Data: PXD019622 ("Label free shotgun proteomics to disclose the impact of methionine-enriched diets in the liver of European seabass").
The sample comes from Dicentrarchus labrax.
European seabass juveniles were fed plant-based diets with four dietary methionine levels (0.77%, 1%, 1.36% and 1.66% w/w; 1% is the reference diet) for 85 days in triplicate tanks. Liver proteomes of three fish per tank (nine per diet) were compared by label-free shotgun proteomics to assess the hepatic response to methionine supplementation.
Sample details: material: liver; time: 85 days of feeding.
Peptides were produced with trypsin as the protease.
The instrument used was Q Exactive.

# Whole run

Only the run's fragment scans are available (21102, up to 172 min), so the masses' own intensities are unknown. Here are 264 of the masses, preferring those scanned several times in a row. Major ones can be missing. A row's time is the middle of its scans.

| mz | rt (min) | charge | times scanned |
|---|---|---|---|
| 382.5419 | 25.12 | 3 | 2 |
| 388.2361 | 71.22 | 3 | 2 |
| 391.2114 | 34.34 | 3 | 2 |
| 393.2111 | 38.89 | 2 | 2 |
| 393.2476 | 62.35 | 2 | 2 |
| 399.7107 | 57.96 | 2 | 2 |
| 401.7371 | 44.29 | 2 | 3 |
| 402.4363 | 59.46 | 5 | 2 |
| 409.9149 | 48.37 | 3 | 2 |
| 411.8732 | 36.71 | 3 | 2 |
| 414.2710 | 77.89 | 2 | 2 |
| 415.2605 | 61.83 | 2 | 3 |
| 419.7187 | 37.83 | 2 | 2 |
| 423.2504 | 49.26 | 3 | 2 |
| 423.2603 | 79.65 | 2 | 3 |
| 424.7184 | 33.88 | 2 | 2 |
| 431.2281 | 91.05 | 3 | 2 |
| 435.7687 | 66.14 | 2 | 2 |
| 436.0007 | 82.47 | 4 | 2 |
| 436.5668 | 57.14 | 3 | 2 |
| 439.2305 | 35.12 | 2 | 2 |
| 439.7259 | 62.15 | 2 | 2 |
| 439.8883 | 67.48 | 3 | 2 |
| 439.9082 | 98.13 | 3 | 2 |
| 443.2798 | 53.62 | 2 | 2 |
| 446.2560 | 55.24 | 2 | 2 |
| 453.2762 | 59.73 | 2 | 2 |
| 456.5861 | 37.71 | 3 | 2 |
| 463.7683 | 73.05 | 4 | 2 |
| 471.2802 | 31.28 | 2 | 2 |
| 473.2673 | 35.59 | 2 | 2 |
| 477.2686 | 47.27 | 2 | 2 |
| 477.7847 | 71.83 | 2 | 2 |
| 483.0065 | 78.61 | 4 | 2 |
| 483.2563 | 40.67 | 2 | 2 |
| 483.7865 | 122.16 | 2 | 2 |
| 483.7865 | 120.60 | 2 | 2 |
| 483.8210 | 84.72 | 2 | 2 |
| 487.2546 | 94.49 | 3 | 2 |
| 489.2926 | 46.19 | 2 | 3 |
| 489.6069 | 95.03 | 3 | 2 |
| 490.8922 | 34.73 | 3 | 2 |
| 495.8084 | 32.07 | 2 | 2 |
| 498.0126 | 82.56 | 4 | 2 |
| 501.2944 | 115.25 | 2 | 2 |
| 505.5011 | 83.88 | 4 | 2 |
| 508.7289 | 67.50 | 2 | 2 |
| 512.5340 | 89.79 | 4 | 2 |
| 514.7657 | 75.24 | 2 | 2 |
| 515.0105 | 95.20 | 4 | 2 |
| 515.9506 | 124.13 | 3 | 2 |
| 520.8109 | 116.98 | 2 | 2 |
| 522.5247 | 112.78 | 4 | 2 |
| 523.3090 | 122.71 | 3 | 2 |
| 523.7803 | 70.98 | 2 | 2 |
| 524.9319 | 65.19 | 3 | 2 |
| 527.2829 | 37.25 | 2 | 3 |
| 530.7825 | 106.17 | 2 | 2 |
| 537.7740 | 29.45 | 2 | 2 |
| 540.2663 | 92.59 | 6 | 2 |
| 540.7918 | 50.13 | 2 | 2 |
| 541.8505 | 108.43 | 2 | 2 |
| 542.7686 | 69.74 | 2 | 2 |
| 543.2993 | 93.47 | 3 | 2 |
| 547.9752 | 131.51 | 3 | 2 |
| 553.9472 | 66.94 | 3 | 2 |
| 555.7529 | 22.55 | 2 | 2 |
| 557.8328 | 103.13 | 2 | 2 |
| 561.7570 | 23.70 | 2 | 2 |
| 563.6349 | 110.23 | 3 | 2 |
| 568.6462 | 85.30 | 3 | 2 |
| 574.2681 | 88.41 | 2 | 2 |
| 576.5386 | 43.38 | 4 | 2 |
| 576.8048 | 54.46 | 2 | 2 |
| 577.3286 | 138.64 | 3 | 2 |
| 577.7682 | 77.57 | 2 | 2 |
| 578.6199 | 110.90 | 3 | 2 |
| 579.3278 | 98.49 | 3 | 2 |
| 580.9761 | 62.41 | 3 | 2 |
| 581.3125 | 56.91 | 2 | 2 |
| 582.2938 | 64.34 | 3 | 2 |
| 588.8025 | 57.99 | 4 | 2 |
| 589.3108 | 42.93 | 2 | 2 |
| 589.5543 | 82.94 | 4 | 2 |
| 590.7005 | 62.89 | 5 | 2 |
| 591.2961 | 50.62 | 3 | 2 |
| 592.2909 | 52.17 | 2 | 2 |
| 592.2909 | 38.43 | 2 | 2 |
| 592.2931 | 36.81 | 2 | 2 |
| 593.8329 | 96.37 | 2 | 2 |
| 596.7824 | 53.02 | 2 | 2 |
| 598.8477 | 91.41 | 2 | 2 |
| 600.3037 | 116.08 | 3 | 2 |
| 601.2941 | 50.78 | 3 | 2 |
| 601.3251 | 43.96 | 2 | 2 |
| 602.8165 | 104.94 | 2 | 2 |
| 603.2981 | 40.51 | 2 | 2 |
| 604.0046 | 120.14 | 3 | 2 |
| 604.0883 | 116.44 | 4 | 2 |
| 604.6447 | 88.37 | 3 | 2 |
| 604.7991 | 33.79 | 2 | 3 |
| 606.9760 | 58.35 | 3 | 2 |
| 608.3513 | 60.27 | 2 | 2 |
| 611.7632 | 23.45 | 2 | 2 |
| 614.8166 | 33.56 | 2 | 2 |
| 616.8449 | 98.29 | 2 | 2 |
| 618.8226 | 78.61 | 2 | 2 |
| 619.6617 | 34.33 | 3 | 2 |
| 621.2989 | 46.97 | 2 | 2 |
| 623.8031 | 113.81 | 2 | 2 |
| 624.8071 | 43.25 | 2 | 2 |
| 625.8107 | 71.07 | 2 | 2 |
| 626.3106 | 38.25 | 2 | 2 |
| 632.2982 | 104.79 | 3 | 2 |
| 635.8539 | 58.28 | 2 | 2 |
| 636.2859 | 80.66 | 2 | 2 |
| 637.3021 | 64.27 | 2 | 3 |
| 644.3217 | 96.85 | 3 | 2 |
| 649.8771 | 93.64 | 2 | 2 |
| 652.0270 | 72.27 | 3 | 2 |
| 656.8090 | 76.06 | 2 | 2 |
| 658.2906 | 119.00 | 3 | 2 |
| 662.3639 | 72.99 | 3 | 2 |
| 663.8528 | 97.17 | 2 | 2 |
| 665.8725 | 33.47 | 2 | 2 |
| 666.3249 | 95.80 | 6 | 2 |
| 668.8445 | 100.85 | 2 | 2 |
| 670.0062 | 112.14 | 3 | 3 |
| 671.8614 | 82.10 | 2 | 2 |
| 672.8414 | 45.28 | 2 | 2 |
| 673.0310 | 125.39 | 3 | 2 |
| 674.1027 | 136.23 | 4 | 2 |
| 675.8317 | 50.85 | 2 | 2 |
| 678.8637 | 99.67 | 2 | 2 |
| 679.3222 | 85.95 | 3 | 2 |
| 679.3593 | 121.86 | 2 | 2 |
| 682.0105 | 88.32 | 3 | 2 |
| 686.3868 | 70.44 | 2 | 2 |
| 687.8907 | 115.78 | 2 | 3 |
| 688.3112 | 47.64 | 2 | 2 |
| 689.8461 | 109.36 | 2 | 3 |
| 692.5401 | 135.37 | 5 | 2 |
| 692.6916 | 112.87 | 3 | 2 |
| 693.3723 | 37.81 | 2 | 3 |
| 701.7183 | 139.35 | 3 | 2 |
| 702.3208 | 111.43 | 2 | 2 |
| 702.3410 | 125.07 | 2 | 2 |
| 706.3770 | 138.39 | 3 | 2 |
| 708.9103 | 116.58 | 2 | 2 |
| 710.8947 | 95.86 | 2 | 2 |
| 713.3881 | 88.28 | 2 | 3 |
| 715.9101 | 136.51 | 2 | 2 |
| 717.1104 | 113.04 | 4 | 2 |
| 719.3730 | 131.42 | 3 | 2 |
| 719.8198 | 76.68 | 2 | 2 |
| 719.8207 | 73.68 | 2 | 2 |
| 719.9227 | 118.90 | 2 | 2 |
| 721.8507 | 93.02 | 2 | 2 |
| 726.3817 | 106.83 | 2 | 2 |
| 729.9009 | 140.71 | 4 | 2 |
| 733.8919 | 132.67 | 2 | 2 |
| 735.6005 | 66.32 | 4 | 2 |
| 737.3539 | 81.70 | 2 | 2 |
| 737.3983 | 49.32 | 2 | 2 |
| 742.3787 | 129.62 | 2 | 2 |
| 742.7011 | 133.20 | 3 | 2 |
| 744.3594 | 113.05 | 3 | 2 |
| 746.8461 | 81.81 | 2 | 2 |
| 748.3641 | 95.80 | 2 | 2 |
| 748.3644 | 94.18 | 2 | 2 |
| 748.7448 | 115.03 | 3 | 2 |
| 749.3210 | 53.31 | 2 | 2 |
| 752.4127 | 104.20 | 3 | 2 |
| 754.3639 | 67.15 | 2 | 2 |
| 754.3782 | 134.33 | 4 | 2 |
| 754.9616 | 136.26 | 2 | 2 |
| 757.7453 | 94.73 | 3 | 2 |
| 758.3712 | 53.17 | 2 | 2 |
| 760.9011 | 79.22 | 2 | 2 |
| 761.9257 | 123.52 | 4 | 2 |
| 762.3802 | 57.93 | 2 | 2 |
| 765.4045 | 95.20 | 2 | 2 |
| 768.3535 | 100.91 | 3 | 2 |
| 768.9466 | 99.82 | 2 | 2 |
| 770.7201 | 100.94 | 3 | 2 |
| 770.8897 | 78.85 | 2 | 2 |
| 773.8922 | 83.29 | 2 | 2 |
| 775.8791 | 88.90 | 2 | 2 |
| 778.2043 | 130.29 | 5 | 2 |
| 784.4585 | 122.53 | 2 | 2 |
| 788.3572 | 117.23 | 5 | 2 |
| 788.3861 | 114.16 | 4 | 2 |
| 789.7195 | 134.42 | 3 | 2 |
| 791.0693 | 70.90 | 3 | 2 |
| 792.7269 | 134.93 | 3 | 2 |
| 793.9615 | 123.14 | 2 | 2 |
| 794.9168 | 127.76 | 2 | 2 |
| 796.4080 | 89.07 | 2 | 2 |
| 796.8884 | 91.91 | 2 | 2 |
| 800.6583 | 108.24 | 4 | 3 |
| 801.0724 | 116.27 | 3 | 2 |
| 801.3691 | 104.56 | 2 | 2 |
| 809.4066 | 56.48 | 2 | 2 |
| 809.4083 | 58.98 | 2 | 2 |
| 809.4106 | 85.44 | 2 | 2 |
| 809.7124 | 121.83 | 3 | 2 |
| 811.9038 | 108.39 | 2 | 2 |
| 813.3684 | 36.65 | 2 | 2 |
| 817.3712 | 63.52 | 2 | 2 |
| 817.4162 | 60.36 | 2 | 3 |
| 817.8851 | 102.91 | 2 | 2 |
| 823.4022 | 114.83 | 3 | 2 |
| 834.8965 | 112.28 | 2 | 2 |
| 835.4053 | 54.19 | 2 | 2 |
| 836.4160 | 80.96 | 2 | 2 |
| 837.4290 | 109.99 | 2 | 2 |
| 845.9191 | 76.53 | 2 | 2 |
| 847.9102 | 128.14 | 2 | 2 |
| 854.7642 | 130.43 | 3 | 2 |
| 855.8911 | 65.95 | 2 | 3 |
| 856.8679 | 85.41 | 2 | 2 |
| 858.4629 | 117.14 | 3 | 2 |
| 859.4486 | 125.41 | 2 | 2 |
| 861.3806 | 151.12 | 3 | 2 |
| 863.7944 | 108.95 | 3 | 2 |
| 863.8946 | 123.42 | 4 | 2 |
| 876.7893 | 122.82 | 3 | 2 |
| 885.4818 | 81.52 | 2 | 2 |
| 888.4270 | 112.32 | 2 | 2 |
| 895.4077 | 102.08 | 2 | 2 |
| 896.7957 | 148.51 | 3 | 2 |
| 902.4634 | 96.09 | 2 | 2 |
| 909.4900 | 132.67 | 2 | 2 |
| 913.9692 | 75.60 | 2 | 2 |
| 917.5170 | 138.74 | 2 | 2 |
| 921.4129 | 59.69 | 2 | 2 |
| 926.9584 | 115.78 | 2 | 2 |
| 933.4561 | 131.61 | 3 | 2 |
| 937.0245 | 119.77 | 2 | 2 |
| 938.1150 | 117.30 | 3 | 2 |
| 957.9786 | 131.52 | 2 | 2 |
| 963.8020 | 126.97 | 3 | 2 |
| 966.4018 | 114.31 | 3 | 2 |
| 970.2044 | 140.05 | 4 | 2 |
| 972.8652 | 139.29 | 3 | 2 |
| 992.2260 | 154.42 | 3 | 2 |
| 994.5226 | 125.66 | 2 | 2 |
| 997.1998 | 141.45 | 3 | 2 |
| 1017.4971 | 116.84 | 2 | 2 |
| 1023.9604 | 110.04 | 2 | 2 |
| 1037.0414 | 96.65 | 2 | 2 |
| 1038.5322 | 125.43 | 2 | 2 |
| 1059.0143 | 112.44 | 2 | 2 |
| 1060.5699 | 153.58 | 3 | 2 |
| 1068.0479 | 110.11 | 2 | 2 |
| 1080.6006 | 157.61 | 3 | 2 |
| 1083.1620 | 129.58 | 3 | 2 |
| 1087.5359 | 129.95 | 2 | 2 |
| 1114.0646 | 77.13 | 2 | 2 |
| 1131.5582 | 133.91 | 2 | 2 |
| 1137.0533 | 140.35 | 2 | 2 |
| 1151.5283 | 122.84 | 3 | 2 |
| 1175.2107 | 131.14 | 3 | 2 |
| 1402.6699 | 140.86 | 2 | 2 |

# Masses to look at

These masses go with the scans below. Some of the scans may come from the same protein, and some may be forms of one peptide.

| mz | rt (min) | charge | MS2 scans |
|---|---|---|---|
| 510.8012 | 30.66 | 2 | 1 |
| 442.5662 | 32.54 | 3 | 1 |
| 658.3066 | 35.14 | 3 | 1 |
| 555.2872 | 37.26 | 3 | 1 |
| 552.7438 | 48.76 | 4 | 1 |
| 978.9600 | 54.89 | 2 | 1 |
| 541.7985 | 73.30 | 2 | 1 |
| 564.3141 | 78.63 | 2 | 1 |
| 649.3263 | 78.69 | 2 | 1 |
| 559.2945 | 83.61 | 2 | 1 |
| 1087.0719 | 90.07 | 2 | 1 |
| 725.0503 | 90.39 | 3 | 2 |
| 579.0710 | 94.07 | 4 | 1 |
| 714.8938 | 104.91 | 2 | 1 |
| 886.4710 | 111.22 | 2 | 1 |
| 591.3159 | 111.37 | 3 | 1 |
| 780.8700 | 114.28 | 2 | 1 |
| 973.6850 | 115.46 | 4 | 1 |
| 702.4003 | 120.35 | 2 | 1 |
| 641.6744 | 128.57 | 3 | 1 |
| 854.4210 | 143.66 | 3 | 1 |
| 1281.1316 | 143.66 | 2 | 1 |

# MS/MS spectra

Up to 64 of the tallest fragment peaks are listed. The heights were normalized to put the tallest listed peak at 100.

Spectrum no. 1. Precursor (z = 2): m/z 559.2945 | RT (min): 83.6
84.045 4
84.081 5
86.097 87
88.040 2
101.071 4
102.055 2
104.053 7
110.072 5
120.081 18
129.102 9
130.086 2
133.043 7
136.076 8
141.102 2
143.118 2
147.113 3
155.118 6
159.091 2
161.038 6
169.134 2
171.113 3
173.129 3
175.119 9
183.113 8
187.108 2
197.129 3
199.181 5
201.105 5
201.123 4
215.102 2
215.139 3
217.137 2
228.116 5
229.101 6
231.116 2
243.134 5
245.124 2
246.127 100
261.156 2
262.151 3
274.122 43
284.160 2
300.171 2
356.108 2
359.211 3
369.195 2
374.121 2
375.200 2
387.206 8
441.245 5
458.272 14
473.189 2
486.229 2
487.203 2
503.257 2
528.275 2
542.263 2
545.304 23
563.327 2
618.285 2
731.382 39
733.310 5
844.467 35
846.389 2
Peptide matches:
* C[Carbamidomethyl]IIWSPVSR (confidence 99%)
Protein: Glutathione peroxidase (GPX, E6ZG62)
Peaks accounted for:
ion	m/z
imm(L/I)	86.10
a1	133.04
imm(W)	159.09
int. PV-CO	169.13
y1	175.12
int. VS	187.11
int. PV	197.13
y2-NH3	245.12
a2	246.13
y2	262.15
b2	274.12
int. SPV	284.16
int. IW	300.17
a3	359.21
b3-H2O	369.20
b3	387.21
y4-NH3	441.25
y4	458.27
y5-NH3	528.28
y5	545.30
y6	731.38
y7	844.47

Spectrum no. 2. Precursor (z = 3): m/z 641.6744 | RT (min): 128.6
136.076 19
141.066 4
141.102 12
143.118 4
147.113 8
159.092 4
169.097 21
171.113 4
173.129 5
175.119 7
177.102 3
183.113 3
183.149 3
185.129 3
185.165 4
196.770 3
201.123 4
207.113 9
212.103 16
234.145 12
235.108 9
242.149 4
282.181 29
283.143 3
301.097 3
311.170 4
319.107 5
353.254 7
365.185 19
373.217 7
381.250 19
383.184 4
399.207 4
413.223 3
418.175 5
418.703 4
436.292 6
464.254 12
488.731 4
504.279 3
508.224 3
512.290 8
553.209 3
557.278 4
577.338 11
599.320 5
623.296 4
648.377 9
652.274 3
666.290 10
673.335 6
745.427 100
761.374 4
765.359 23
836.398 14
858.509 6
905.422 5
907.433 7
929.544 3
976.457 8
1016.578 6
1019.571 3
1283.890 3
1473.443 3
Peptide matches:
* YAIC[Carbamidomethyl]SAVAASAIPALVMSK (confidence 99%)
Protein: Ribosomal protein L4 (rpl4, A0A8C4DWV1)
Peaks accounted for:
ion	m/z
imm(Y)	136.08
int. PA-CO	141.10
int. AV-CO	143.12
y1	147.11
int. PA	169.10
int. AV	171.11
int. AI	185.13
a2	207.11
y2	234.15
b2	235.11
int. AVA	242.15
int. AIP	282.18
int. C[Carbamidomethyl]SA-H2O	301.10
int. C[Carbamidomethyl]SA	319.11
y3	365.19
y7²⁺	373.22
int. PALV	381.25
int. C[Carbamidomethyl]SAV	418.18
y4	464.25
b4	508.22
int. PALVM	512.29
y5	577.34
int. PALVMS	599.32
y6	648.38
b6	666.29
y7	745.43
b7	765.36
b8	836.40
y8	858.51
b9	907.43
y9	929.54
b10-H2O	976.46
y10	1016.58

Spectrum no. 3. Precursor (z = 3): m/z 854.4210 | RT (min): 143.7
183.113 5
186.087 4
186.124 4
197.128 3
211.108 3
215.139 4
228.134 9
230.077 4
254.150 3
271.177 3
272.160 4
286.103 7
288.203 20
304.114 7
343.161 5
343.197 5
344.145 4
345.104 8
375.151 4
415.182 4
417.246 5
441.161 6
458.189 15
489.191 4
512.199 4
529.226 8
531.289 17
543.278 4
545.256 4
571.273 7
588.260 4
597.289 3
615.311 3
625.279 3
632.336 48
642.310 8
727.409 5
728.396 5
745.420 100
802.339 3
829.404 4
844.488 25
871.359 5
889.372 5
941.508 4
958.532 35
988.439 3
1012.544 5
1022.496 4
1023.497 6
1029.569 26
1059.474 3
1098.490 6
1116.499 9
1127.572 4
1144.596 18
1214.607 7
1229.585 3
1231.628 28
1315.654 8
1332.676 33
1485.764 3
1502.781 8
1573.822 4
Peptide matches:
* LNDDLAC[Carbamidomethyl]SVAGITSDANVLTNELR (confidence 99%)
Protein: Proteasome subunit alpha type (LOC127351141, A0A8C4I413)
Peaks accounted for:
ion	m/z
int. AN	186.09
int. IT-H2O	197.13
b2-NH3	211.11
int. IT	215.14
b2	228.13
int. ND	230.08
int. GIT-H2O	254.15
y2-NH3	271.18
int. GIT	272.16
int. TSD-H2O	286.10
y2	288.20
int. TSD	304.11
b3	343.16
int. AGIT	343.20
int. DDL	344.15
int. NDD	345.10
int. TSDA	375.15
int. DDLA	415.18
y3	417.25
b4-NH3	441.16
b4	458.19
y4	531.29
a5	543.28
b5	571.27
y5-NH3	615.31
b6-NH3	625.28
y5	632.34
b6	642.31
y6-H2O	727.41
y6-NH3	728.40
y6	745.42
b7	802.34
y7	844.49
b8-H2O	871.36
b8	889.37
y8-NH3	941.51
y8	958.53
b9	988.44
y9-NH3	1012.54
y9	1029.57
b10	1059.47
b11-H2O	1098.49
b11	1116.50
y10-NH3	1127.57
y10	1144.60
y11-NH3	1214.61
b12	1229.59
y11	1231.63
y12-NH3	1315.65
y12	1332.68
y14-NH3	1485.76
y14	1502.78
y15	1573.82

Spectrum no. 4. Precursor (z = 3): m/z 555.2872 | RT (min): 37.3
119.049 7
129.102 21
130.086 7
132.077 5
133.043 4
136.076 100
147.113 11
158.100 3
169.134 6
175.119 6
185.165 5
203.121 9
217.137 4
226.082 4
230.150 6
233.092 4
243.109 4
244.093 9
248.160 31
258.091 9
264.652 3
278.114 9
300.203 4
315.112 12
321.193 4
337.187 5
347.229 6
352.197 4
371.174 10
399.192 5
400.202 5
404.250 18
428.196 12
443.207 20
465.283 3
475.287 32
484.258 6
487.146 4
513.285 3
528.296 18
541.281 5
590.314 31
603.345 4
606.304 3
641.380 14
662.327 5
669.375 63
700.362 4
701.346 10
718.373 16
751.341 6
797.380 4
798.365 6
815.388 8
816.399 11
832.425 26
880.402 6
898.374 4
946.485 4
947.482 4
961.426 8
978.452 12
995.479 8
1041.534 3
Peptide matches:
* KGPC[Carbamidomethyl]IIYNQDAGVTK (confidence 99%)
Protein: Ribosomal protein L4 (rpl4, A0A8C4DWV1)
Peaks accounted for:
ion	m/z
y1-H2O	129.10
y1-NH3	130.09
imm(C(cam))	133.04
imm(Y)	136.08
y1	147.11
y2-H2O	230.15
int. NQ	243.11
int. QD	244.09
y2	248.16
int. PC[Carbamidomethyl]	258.09
int. YN	278.11
int. GPC[Carbamidomethyl]	315.11
y3	347.23
int. PC[Carbamidomethyl]I	371.17
y4	404.25
int. GPC[Carbamidomethyl]I	428.20
b4	443.21
y5	475.29
int. PC[Carbamidomethyl]II	484.26
y6	590.31
a6	641.38
b6	669.38
y7-H2O	700.36
y7-NH3	701.35
y7	718.37
y8-NH3	815.39
p²⁺	832.43
b8	946.49
b8 iso1	947.48
y9-NH3	978.45
y9	995.48

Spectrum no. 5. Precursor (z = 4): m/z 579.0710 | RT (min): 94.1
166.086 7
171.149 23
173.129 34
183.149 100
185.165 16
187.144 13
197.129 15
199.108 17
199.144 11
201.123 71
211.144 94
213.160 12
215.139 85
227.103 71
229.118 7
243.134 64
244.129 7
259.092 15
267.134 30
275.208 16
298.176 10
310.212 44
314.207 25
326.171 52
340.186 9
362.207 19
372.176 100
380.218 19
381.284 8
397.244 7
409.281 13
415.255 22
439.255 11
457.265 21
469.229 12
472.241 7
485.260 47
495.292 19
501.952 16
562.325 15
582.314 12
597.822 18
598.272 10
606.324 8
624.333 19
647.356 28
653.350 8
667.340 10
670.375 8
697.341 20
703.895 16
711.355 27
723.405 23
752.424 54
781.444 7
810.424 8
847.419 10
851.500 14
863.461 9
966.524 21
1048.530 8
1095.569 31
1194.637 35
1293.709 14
Peptide matches:
* IEEIPEVPLVVEDKVEGYKK (confidence 99%)
Protein: Ribosomal protein L4 (rpl4, A0A8C4DWV1)
Peaks accounted for:
ion	m/z
int. VV-CO	171.15
int. IP-CO	183.15
int. LV-CO	185.17
int. VP	197.13
int. PE-CO	199.11
int. VV	199.14
int. EV-CO	201.12
int. IP	211.14
int. LV	213.16
a2	215.14
int. PE	227.10
int. EV	229.12
b2	243.13
int. DK	244.13
int. EE	259.09
y2	275.21
int. VPL	310.21
int. PEV	326.17
int. EIP	340.19
y6²⁺	362.21
b3	372.18
int. VPLV	409.28
int. IPEV	439.26
a4	457.27
int. EEIP	469.23
int. VEDK	472.24
b4	485.26
y4	495.29
y13³⁺	501.95
b5	582.31
y10²⁺	597.82
y5-H2O	606.32
y5	624.33
y11²⁺	647.36
int. PLVVED	653.35
y12²⁺	703.90
b6	711.36
y6	723.41
y13²⁺	752.42
b7	810.42
y7	851.50
y8	966.52
y9	1095.57
y10	1194.64
y11	1293.71

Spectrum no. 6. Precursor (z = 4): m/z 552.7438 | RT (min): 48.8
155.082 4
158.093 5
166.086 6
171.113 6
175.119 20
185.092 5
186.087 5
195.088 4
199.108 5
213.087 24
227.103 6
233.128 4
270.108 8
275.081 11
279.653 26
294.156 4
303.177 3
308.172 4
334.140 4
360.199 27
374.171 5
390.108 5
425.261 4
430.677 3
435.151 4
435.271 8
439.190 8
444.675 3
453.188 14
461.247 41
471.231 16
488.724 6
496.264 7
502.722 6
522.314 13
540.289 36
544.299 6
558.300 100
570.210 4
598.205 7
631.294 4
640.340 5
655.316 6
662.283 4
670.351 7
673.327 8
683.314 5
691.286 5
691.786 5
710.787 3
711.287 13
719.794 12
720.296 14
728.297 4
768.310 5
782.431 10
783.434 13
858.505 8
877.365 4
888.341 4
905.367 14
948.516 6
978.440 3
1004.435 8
Peptide matches:
* NC[Carbamidomethyl]DAHLGHVFDDGPDPTGQR (confidence 99%)
Protein: Methionine-R-sulfoxide reductase B2, mitochondrial (armc3, A0A8C4NMI6)
Peaks accounted for:
ion	m/z
int. GP	155.08
y1-NH3	158.09
int. LG	171.11
y1	175.12
int. PD-CO	185.09
int. GQ	186.09
int. GH	195.09
int. PT	199.11
int. PD	213.09
int. DGP	270.11
b2	275.08
y5²⁺	279.65
int. GHV	294.16
y2	303.18
int. HLG	308.17
y3	360.20
b3	390.11
int. FDDG	435.15
b8-NH3²⁺	444.68
b8²⁺	453.19
y4	461.25
b9²⁺	502.72
y5-H2O	540.29
y5	558.30
a5	570.21
b5	598.21
y6-H2O	655.32
y6	673.33
b12²⁺	691.29
b12²⁺ iso1	691.79
b13-H2O²⁺	710.79
b6	711.29
b13²⁺	719.79
b13²⁺ iso1	720.30
b7	768.31
b8-NH3	888.34
b8	905.37
b9	1004.44

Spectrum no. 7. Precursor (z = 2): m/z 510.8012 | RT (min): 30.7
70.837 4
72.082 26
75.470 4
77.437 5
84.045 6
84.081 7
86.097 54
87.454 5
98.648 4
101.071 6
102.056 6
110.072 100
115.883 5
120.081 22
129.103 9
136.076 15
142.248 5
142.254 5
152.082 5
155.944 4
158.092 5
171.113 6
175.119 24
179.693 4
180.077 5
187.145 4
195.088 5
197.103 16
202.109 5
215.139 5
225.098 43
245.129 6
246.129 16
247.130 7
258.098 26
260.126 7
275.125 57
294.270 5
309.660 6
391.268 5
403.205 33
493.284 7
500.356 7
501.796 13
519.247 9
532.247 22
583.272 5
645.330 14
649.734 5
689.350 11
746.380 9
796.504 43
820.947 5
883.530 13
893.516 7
Peptide matches:
* HSPAQVLLR (confidence 98%)
Protein: alcohol dehydrogenase (NADP(+)) (zgc:56622, A0A8P4KMF4)
Peaks accounted for:
ion	m/z
imm(V)	72.08
imm(Q-NH3)	84.05
imm(L/I)	86.10
imm(Q)	101.07
imm(H)	110.07
y1-NH3	158.09
y1	175.12
a2	197.10
b2	225.10
y4	500.36
p-H2O²⁺	501.80
y7	796.50
y8	883.53

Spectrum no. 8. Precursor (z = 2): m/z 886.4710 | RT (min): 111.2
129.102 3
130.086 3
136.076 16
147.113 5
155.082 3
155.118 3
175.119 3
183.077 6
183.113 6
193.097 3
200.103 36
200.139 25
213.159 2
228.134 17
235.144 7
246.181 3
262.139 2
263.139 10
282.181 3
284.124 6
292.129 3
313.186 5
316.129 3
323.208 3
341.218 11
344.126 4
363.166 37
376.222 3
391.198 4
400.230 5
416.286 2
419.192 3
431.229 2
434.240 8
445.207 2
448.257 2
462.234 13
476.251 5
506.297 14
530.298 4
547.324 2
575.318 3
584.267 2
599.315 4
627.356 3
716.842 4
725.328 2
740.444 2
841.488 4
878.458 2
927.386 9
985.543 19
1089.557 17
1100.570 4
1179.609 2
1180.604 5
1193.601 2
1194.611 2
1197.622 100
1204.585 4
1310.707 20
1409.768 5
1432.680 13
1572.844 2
Peptide matches:
* AQYVLPDGSTLNIGPAR (confidence 99%)
Protein: Beta-centractin (actr1b, A0A8P4K144)
Peaks accounted for:
ion	m/z
imm(Y)	136.08
int. GP	155.08
y1	175.12
b2-NH3	183.08
b2	200.10
int. LN-CO	200.14
int. VL	213.16
int. LN	228.13
int. YV-CO	235.14
int. YV	263.14
int. QY	292.13
int. LNI	341.22
b3	363.17
int. YVL	376.22
int. QYV	391.20
y4	400.23
a4	434.24
b4-NH3	445.21
b4	462.23
a5	547.32
b5	575.32
y12²⁺	599.32
y6	627.36
y7	740.44
y8	841.49
y10	985.54
y11	1100.57
y12-H2O	1179.61
y12-NH3	1180.60
y12	1197.62
y13	1310.71
y14	1409.77
y15	1572.84

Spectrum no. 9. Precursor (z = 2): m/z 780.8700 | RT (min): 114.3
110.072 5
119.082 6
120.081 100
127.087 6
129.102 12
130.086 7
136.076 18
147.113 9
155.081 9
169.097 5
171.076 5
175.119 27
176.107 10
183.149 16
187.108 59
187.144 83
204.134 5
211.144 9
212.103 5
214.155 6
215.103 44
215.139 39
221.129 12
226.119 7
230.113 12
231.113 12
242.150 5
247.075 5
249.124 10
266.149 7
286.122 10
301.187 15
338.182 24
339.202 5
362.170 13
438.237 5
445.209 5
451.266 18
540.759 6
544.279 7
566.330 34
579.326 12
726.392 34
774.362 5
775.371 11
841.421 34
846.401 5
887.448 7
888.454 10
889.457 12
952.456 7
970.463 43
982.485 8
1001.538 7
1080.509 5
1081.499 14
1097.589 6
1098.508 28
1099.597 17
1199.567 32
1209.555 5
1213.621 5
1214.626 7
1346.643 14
Peptide matches:
* DVFTQEDFQLYR (confidence 99%)
Protein: 2-oxoglutarate and iron dependent oxygenase domain containing 3 (ogfod3, E6ZGI8)
Peaks accounted for:
ion	m/z
imm(F)	120.08
imm(Y)	136.08
y1	175.12
a2	187.11
int. TQ-H2O	212.10
int. QL-CO	214.16
b2	215.10
int. FT-CO	221.13
int. TQ	230.11
int. FT-H2O	231.11
int. QL	242.15
int. FT	249.12
y2	338.18
b3	362.17
b4-H2O	445.21
y3	451.27
y8-H2O²⁺	540.76
y4	579.33
y5	726.39
y6	841.42
y7-H2O	952.46
y7	970.46
y8-H2O	1080.51
y8-NH3	1081.50
y9	1199.57
y10	1346.64
Probable second peptide in the scan: TLMDPIITEYYAK [z=2] - y1 147.11, b2 215.14, y4 544.28, y6 774.36, y7 887.45, y9 1097.59

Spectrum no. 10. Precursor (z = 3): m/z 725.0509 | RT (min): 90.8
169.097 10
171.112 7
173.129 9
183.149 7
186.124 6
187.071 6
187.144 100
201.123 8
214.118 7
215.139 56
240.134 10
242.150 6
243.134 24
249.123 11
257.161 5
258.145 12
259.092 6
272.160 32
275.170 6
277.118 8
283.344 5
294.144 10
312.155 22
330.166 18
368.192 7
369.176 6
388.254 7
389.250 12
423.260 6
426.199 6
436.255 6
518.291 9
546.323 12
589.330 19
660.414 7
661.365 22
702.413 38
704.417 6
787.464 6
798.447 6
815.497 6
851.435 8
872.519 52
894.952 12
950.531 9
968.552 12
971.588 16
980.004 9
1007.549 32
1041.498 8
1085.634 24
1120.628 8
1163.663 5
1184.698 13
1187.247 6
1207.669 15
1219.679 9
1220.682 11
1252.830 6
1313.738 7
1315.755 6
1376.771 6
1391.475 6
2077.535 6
Peptide matches:
* TLGLSDSGEEVNVGILAEGGKK (confidence 99%)
Protein: Protein disulfide-isomerase A4 (PDIA4, E6ZII6)
Peaks accounted for:
ion	m/z
int. LG	171.11
int. LS-CO	173.13
int. GK	186.12
int. GE	187.07
a2	187.14
int. LS	201.12
int. VN	214.12
b2	215.14
int. GLS-H2O	240.13
int. GLS	258.15
int. EE	259.09
b3	272.16
y4	389.25
y5	518.29
y6	589.33
y7	702.41
y8	815.50
y17²⁺	851.44
y9	872.52
y18²⁺	894.95
y10	971.59
y20²⁺	980.00
y11	1085.63
y12	1184.70
y13	1313.74
Probable second peptide in the scan: IESLGYQLSALQK [z=2] - b2 243.13, y2 275.17, b3 330.17, y3 388.25, y5 546.32, y7 787.46, y8 950.53, y9 1007.55, y10 1120.63, y11 1207.67

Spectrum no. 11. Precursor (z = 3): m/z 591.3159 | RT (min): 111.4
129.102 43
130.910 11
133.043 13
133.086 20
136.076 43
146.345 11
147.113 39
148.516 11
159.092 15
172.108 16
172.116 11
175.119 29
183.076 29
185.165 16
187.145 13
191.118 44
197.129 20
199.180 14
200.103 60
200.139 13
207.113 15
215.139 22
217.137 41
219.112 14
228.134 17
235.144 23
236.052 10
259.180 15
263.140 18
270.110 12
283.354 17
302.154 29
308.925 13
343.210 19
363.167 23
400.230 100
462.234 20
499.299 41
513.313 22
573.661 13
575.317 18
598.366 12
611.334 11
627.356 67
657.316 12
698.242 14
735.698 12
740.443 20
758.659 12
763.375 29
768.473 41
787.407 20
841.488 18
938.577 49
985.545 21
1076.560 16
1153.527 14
The same neutral mass as scan 8, at another charge and at about the same time. The peaks in common include scan 8's b4, b5, y1, y4, y6, y7, y8 and y10.
Peptide matches:
* AQYVLPDGSTLNIGPAR (confidence 99%)
Protein: Beta-centractin (actr1b, A0A8P4K144)
Peaks accounted for:
ion	m/z
imm(Y)	136.08
y3²⁺	172.11
y1	175.12
b2-NH3	183.08
b2	200.10
int. PDG	270.11
y3	343.21
b3	363.17
y4	400.23
b4	462.23
y5	513.31
b5	575.32
y6	627.36
y7	740.44
b7	787.41
y8	841.49
y10	985.55

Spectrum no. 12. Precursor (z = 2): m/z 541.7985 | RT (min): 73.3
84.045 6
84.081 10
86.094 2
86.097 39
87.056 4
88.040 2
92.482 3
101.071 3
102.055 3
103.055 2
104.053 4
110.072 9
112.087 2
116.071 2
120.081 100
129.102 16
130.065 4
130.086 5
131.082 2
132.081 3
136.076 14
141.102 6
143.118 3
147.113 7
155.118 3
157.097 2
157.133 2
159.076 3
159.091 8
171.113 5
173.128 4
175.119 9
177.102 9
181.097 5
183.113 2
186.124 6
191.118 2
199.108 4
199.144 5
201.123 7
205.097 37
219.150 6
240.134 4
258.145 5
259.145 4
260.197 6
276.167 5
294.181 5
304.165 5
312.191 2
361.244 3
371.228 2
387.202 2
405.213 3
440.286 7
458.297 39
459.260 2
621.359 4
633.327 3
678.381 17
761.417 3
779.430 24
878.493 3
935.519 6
Peptide matches:
* FGVTGYPTLK (confidence 99%)
Protein: Protein disulfide-isomerase A4 (PDIA4, E6ZII6)
Peaks accounted for:
ion	m/z
imm(K-NH3)	84.08
imm(L/I)	86.10
imm(F)	120.08
y1-H2O	129.10
y1-NH3	130.09
int. TG-CO	131.08
imm(Y)	136.08
y1	147.11
int. GV	157.10
int. TG	159.08
int. PT-CO	171.11
int. VT-CO	173.13
a2	177.10
int. PT-H2O	181.10
int. VT-H2O	183.11
int. PT	199.11
int. VT	201.12
b2	205.10
int. GVT-H2O	240.13
int. GVT	258.15
y2	260.20
a3	276.17
int. PTL-H2O	294.18
b3	304.17
int. PTL	312.19
y3	361.24
b4-H2O	387.20
b4	405.21
y4-H2O	440.29
y4	458.30
y9-H2O²⁺	459.26
y5	621.36
y6	678.38
y7-H2O	761.42
y7	779.43
y8	878.49
y9	935.52

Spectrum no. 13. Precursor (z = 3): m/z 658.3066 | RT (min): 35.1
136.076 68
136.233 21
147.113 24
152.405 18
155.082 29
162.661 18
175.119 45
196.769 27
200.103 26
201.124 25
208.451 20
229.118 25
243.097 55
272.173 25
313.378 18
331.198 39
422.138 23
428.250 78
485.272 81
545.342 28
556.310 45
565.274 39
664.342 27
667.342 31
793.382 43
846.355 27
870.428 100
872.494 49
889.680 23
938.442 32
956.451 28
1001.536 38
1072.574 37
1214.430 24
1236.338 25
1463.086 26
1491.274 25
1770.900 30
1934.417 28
Peptide matches:
* EQHGIVEYM[Oxidation]GEQAGPPSK (confidence 99%)
Protein: Protein disulfide-isomerase A4 (PDIA4, E6ZII6)
Peaks accounted for:
ion	m/z
imm(Y)	136.08
y1	147.11
int. GP	155.08
int. QA	200.10
int. VE-CO	201.12
int. VE	229.12
y3	331.20
y4	428.25
y5	485.27
y6	556.31
b5	565.27
b6	664.34
y7-NH3	667.34
b7	793.38
y9	870.43
b8-H2O	938.44
b8	956.45

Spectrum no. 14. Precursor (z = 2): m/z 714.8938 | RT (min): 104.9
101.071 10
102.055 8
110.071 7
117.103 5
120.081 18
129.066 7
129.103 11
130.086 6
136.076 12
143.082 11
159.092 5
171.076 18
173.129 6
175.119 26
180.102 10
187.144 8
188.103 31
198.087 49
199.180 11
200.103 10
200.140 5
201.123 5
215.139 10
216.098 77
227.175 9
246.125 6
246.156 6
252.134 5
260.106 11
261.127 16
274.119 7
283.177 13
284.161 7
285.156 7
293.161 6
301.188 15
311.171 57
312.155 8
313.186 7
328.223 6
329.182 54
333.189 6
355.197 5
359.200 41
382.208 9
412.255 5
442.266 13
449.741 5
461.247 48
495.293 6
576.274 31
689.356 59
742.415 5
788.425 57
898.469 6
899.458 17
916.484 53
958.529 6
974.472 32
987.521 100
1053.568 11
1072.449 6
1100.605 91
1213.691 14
Peptide matches:
* NTILAQVLDQSAR (confidence 99%)
Protein: Programmed cell death protein 5 (A0A8P4G5A4)
Peaks accounted for:
ion	m/z
imm(Q)	101.07
y1	175.12
int. TI-CO	187.14
a2	188.10
b2-H2O	198.09
int. IL-CO	199.18
int. AQ	200.10
int. TI	215.14
b2	216.10
int. IL	227.18
y2	246.16
a3	301.19
b3-H2O	311.17
b3-NH3	312.16
int. LAQ	313.19
int. TIL	328.22
b3	329.18
y3	333.19
int. LAQV	412.26
b4	442.27
y8-H2O²⁺	449.74
y4	461.25
b5-H2O	495.29
y5	576.27
y6	689.36
y7	788.43
y8-H2O	898.47
y8-NH3	899.46
y8	916.48
y9	987.52
y10	1100.61
y11	1213.69

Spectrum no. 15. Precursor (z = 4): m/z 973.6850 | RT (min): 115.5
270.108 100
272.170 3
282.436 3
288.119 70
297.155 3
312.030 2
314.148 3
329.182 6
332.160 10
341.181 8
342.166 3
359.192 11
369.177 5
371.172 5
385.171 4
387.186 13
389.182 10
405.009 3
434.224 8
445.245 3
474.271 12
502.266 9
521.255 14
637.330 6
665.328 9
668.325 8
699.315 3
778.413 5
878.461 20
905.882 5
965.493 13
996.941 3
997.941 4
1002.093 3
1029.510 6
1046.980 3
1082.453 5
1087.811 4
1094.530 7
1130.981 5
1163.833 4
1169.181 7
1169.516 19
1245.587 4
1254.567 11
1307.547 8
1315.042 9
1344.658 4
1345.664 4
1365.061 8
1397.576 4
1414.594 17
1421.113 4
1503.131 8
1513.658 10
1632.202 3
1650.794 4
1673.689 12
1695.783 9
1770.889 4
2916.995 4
Peptide matches:
* GTEVPFSGIYLNHSEVGMYHC[Carbamidomethyl]VC[Carbamidomethyl]C[Carbamidomethyl]ESPLFSSEAK (confidence 99%)
Protein: Methionine-R-sulfoxide reductase B2, mitochondrial (armc3, A0A8C4NMI6)
Peaks accounted for:
ion	m/z
b3-H2O	270.11
b3	288.12
int. PFS-H2O	314.15
y3-H2O	329.18
int. PFS	332.16
a4	359.19
b4-H2O	369.18
b4	387.19
int. PFSG	389.18
y4	434.22
int. SPLF	445.25
int. PFSGI	502.27
y5	521.26
int. PFSGIY	665.33
y6	668.33
y8	878.46
y15²⁺	905.88
y9	965.49
y25³⁺	1002.09
y28³⁺	1087.81
y10	1094.53
y19²⁺	1130.98
y30³⁺	1169.18
y30³⁺ iso1	1169.52
y11	1254.57
y22²⁺	1307.55
y12-NH3	1397.58
y12	1414.59
y24²⁺	1421.11
y13	1513.66
y14	1673.69

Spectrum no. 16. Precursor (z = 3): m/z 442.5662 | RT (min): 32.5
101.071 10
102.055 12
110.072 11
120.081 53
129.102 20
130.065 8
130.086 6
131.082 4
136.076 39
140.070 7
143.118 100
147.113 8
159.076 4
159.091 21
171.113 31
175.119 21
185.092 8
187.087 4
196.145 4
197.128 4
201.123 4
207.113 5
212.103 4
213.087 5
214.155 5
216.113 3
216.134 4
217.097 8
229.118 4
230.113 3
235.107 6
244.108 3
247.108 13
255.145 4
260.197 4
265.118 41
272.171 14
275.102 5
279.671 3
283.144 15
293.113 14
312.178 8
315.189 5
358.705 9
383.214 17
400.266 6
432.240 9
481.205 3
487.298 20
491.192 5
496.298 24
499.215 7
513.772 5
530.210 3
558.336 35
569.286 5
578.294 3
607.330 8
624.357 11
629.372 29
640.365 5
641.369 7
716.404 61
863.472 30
Peptide matches:
* AVEYFSAASKPR (confidence 99%)
Protein: Constitutive coactivator of PPAR-gamma-like protein 2 (fam120c, A0A8P4GN28)
Peaks accounted for:
ion	m/z
imm(E)	102.06
imm(F)	120.08
int. SA-CO	131.08
imm(Y)	136.08
a2	143.12
int. SA	159.08
b2	171.11
y1	175.12
int. VE-CO	201.12
int. FS-CO	207.11
int. SAA-H2O	212.10
int. SK	216.13
int. FS-H2O	217.10
int. VE	229.12
int. SAA	230.11
int. FS	235.11
y2-NH3	255.15
int. EY-CO	265.12
y2	272.17
int. EY-H2O	275.10
y5²⁺	279.67
int. EY	293.11
y6²⁺	315.19
y7²⁺	358.71
y3	400.27
y8²⁺	432.24
y4	487.30
y9²⁺	513.77
y5	558.34
y10-H2O²⁺	569.29
y10²⁺	578.29
y6	629.37
y7	716.40
y8	863.47

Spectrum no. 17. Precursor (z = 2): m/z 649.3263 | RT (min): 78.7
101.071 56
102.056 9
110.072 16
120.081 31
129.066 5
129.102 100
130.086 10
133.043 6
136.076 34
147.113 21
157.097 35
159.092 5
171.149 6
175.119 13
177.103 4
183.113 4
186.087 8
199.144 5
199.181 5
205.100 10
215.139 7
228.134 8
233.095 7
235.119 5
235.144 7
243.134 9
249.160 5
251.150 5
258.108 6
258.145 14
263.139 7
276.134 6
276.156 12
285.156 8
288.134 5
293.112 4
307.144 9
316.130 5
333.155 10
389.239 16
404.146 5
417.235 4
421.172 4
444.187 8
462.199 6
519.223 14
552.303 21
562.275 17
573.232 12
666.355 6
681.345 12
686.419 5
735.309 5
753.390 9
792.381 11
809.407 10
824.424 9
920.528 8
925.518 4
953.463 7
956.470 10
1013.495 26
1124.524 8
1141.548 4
Peptide matches:
* GVQGFQEYLEK (confidence 80%)
* GVQGFQEYIEK (confidence 20%)
The I/L forms fit the peaks equally well.
Protein: Constitutive coactivator of PPAR-gamma-like protein 2 (fam120c, A0A8P4GN28)
Fragments explained for the first candidate:
ion	m/z
imm(Q)	101.07
imm(E)	102.06
imm(F)	120.08
a2	129.10
y1-NH3	130.09
imm(Y)	136.08
y1	147.11
b2	157.10
int. QG	186.09
int. LE-CO	215.14
int. VQ	228.13
int. LE	243.13
int. QE	258.11
y2-H2O	258.15
int. FQ	276.13
y2	276.16
b3	285.16
int. EY	293.11
int. QGF	333.16
y3	389.24
int. QEY	421.17
int. GFQE	462.20
y4	552.30
y9-H2O²⁺	562.28
y5	681.35
y6-NH3	792.38
y6	809.41
y7	956.47
y8	1013.50
y9-NH3	1124.52
y9	1141.55

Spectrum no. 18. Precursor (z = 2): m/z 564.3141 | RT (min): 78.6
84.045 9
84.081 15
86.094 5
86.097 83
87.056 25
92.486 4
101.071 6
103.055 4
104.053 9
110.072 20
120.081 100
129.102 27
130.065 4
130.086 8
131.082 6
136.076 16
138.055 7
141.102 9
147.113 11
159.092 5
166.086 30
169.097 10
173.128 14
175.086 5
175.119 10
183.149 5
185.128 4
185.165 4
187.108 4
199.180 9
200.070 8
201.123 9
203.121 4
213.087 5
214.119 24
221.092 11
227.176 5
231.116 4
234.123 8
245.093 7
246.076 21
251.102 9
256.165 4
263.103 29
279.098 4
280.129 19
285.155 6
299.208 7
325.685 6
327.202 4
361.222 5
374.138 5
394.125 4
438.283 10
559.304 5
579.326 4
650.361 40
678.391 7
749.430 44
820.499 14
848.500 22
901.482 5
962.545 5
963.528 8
Peptide matches:
* APIRPDVVNF (confidence 99%)
Protein: Ribosomal protein L4 (rpl4, A0A8C4DWV1)
Peaks accounted for:
ion	m/z
imm(L/I)	86.10
imm(N)	87.06
imm(F)	120.08
a2	141.10
y1	166.09
b2	169.10
int. PD	213.09
int. VN	214.12
y2-NH3	263.10
y2	280.13
b6²⁺	325.69
b4	438.28
int. PIRPD	579.33
b6	650.36
int. PIRPDV	678.39
b7	749.43
a8	820.50
b8	848.50
b9	962.55

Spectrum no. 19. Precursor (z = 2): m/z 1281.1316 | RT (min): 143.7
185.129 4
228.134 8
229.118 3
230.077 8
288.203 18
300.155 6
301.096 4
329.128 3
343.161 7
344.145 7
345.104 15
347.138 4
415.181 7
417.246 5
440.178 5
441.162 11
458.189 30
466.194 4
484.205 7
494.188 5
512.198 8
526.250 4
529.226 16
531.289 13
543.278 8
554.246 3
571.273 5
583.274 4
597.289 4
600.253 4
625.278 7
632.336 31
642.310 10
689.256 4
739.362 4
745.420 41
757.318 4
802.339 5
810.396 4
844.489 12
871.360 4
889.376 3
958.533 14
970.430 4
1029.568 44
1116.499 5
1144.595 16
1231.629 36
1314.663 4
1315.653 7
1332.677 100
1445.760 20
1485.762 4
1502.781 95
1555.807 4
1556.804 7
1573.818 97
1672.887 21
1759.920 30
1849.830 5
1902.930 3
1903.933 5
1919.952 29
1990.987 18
The same neutral mass as scan 3, at another charge and at about the same time. Shared peaks include scan 3's y7, y8, y9, y10, y11, y12, y14 and y15.
Peptide matches:
* LNDDLAC[Carbamidomethyl]SVAGITSDANVLTNELR (confidence 99%)
Protein: Proteasome subunit alpha type (LOC127351141, A0A8C4I413)
Peaks accounted for:
ion	m/z
int. LA	185.13
b2	228.13
int. DL	229.12
int. ND	230.08
y2	288.20
int. DLA	300.16
int. C[Carbamidomethyl]SV-H2O	329.13
b3	343.16
int. DDL	344.15
int. NDD	345.10
int. C[Carbamidomethyl]SV	347.14
int. DDLA	415.18
y3	417.25
b4-H2O	440.18
b4-NH3	441.16
b4	458.19
y4	531.29
a5	543.28
b5-NH3	554.25
b5	571.27
b6-NH3	625.28
y5	632.34
b6	642.31
y6	745.42
b7	802.34
y7	844.49
b8-H2O	871.36
b8	889.38
y8	958.53
b9-H2O	970.43
y9	1029.57
b11	1116.50
y10	1144.60
y11	1231.63
y12-H2O	1314.66
y12-NH3	1315.65
y12	1332.68
y13	1445.76
y14-NH3	1485.76
y14	1502.78
y15-H2O	1555.81
y15-NH3	1556.80
y15	1573.82
y16	1672.89
y17	1759.92
y18-NH3	1902.93
y18-NH3 iso1	1903.93
y18	1919.95
y19	1990.99

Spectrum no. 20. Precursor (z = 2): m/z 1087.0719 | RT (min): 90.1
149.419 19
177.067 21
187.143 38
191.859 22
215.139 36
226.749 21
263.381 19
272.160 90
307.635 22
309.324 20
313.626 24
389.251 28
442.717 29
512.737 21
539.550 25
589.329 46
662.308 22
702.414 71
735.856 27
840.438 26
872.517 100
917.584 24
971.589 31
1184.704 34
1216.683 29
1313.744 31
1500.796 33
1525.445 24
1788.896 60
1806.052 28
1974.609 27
The same neutral mass as scan 10, at another charge. The peaks in common include that scan's b3, y4, y6, y7, y9, y10, y12 and y13.
Peptide matches:
* TLGLSDSGEEVNVGILAEGGKK (confidence 90%)
Protein: Protein disulfide-isomerase A4 (PDIA4, E6ZII6)
Peaks accounted for:
ion	m/z
a2	187.14
b2	215.14
b3	272.16
y4	389.25
y6	589.33
y7	702.41
y9	872.52
y10	971.59
y12	1184.70
y13	1313.74
y18	1788.90

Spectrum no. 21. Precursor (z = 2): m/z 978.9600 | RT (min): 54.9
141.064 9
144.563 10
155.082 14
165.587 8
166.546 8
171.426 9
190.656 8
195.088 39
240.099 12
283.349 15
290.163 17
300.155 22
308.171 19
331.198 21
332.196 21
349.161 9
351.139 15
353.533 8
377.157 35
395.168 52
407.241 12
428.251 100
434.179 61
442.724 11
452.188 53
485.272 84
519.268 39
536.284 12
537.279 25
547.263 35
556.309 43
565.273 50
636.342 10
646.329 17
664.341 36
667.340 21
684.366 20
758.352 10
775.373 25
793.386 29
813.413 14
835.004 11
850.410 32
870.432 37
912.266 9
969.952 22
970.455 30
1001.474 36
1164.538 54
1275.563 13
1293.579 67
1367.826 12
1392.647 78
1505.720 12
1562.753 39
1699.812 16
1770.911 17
Relative to scan 13, the neutral mass is about 15.99 Da lighter. The peaks in common include scan 13's b5, b6, b7, y3, y4, y5, y6 and y9.
Peptide matches:
* EQHGIVEYMGEQAGPPSK (confidence 99%)
Protein: Protein disulfide-isomerase A4 (PDIA4, E6ZII6)
Peaks accounted for:
ion	m/z
int. GP	155.08
int. HG	195.09
b2-H2O	240.10
int. HGI	308.17
y3	331.20
b3-H2O	377.16
b3	395.17
int. HGIV	407.24
y4	428.25
b4-H2O	434.18
b4	452.19
y5	485.27
a5	537.28
b5-H2O	547.26
y6	556.31
b5	565.27
b6-H2O	646.33
b6	664.34
y7-NH3	667.34
y7	684.37
b7-H2O	775.37
b7	793.39
y8	813.41
y16²⁺	850.41
y9	870.43
p-H2O²⁺	969.95
p-NH3²⁺	970.46
y10	1001.47
y11	1164.54
y12-H2O	1275.56
y12	1293.58
y13	1392.65
y14	1505.72
y15	1562.75
y16	1699.81

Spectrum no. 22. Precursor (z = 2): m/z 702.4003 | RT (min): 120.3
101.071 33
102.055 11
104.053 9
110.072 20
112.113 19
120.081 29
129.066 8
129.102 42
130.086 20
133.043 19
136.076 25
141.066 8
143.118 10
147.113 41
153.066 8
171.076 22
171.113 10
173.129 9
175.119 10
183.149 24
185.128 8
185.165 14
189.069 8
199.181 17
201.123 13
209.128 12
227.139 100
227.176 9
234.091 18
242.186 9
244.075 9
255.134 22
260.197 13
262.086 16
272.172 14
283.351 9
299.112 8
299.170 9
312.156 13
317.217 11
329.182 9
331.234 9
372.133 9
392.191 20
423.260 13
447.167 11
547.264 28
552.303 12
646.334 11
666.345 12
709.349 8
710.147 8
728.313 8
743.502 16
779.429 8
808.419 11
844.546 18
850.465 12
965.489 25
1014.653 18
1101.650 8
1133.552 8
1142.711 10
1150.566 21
Peptide matches:
* C[Carbamidomethyl]TQGLTSVLLALK (confidence 99%)
Protein: Vacuolar protein sorting-associated protein 45 (vps45, A0A8P4KHB2)
Peaks accounted for:
ion	m/z
imm(Q)	101.07
y1-H2O	129.10
y1-NH3	130.09
a1	133.04
y1	147.11
a2	234.09
y2-H2O	242.19
b2-H2O	244.08
y2	260.20
b2	262.09
int. QGL	299.17
y3	331.23
b3-H2O	372.13
b4	447.17
y7	743.50
y8	844.55
y10	1014.65
y11	1142.71

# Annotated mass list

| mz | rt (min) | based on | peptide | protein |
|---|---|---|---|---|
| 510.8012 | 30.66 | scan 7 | HSPAQVLLR | alcohol dehydrogenase (NADP(+)) (A0A8P4KMF4) |
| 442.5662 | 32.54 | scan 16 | AVEYFSAASKPR | fam120c |
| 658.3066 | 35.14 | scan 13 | EQHGIVEYM[Oxidation]GEQAGPPSK | PDIA4 |
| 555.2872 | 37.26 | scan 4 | KGPC[Carbamidomethyl]IIYNQDAGVTK | rpl4 |
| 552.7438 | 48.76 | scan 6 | NC[Carbamidomethyl]DAHLGHVFDDGPDPTGQR | armc3 |
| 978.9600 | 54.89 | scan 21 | EQHGIVEYMGEQAGPPSK | PDIA4 |
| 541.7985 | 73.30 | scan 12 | FGVTGYPTLK | PDIA4 |
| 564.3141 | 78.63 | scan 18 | APIRPDVVNF | rpl4 |
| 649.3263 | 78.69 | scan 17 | GVQGFQEYLEK (I or L uncertain) | fam120c |
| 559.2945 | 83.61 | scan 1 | C[Carbamidomethyl]IIWSPVSR | GPX |
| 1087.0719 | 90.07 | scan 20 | TLGLSDSGEEVNVGILAEGGKK | PDIA4 |
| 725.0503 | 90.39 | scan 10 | TLGLSDSGEEVNVGILAEGGKK | PDIA4 |
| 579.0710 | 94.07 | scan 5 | IEEIPEVPLVVEDKVEGYKK | rpl4 |
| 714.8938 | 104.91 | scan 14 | NTILAQVLDQSAR | Programmed cell death protein 5 (A0A8P4G5A4) |
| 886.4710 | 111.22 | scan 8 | AQYVLPDGSTLNIGPAR | actr1b |
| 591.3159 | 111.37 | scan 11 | AQYVLPDGSTLNIGPAR | actr1b |
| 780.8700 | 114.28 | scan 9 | DVFTQEDFQLYR | ogfod3 |
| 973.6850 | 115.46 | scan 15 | GTEVPFSGIYLNHSEVGMYHC[Carbamidomethyl]VC[Carbamidomethyl]C[Carbamidomethyl]ESPLFSSEAK | armc3 |
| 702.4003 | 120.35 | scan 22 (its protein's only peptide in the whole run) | C[Carbamidomethyl]TQGLTSVLLALK | vps45 (rests on one peptide) |
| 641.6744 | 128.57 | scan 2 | YAIC[Carbamidomethyl]SAVAASAIPALVMSK | rpl4 |
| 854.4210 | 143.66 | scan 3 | LNDDLAC[Carbamidomethyl]SVAGITSDANVLTNELR | Proteasome subunit alpha type (A0A8C4I413) |
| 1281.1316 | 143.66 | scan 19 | LNDDLAC[Carbamidomethyl]SVAGITSDANVLTNELR | Proteasome subunit alpha type (A0A8C4I413) |

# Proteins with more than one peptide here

- Scans 2, 4, 5 and 18: 4 peptides of Ribosomal protein L4 (rpl4, A0A8C4DWV1). These scans cover residues 20-29, 112-130, 134-153 and 195-209 of its 389 residues.
- Scans 6 and 15: 2 peptides of Methionine-R-sulfoxide reductase B2, mitochondrial (armc3, A0A8C4NMI6). These scans cover residues 838-871 and 916-935 of its 959 residues.
- Scans 10, 12, 13, 20 and 21: 3 peptides of Protein disulfide-isomerase A4 (PDIA4, E6ZII6). These scans cover residues 245-254, 269-286 and 462-483 of its 643 residues.
- Scans 16 and 17: 2 peptides of Constitutive coactivator of PPAR-gamma-like protein 2 (fam120c, A0A8P4GN28). These scans cover residues 2-12 and 338-349 of its 1040 residues.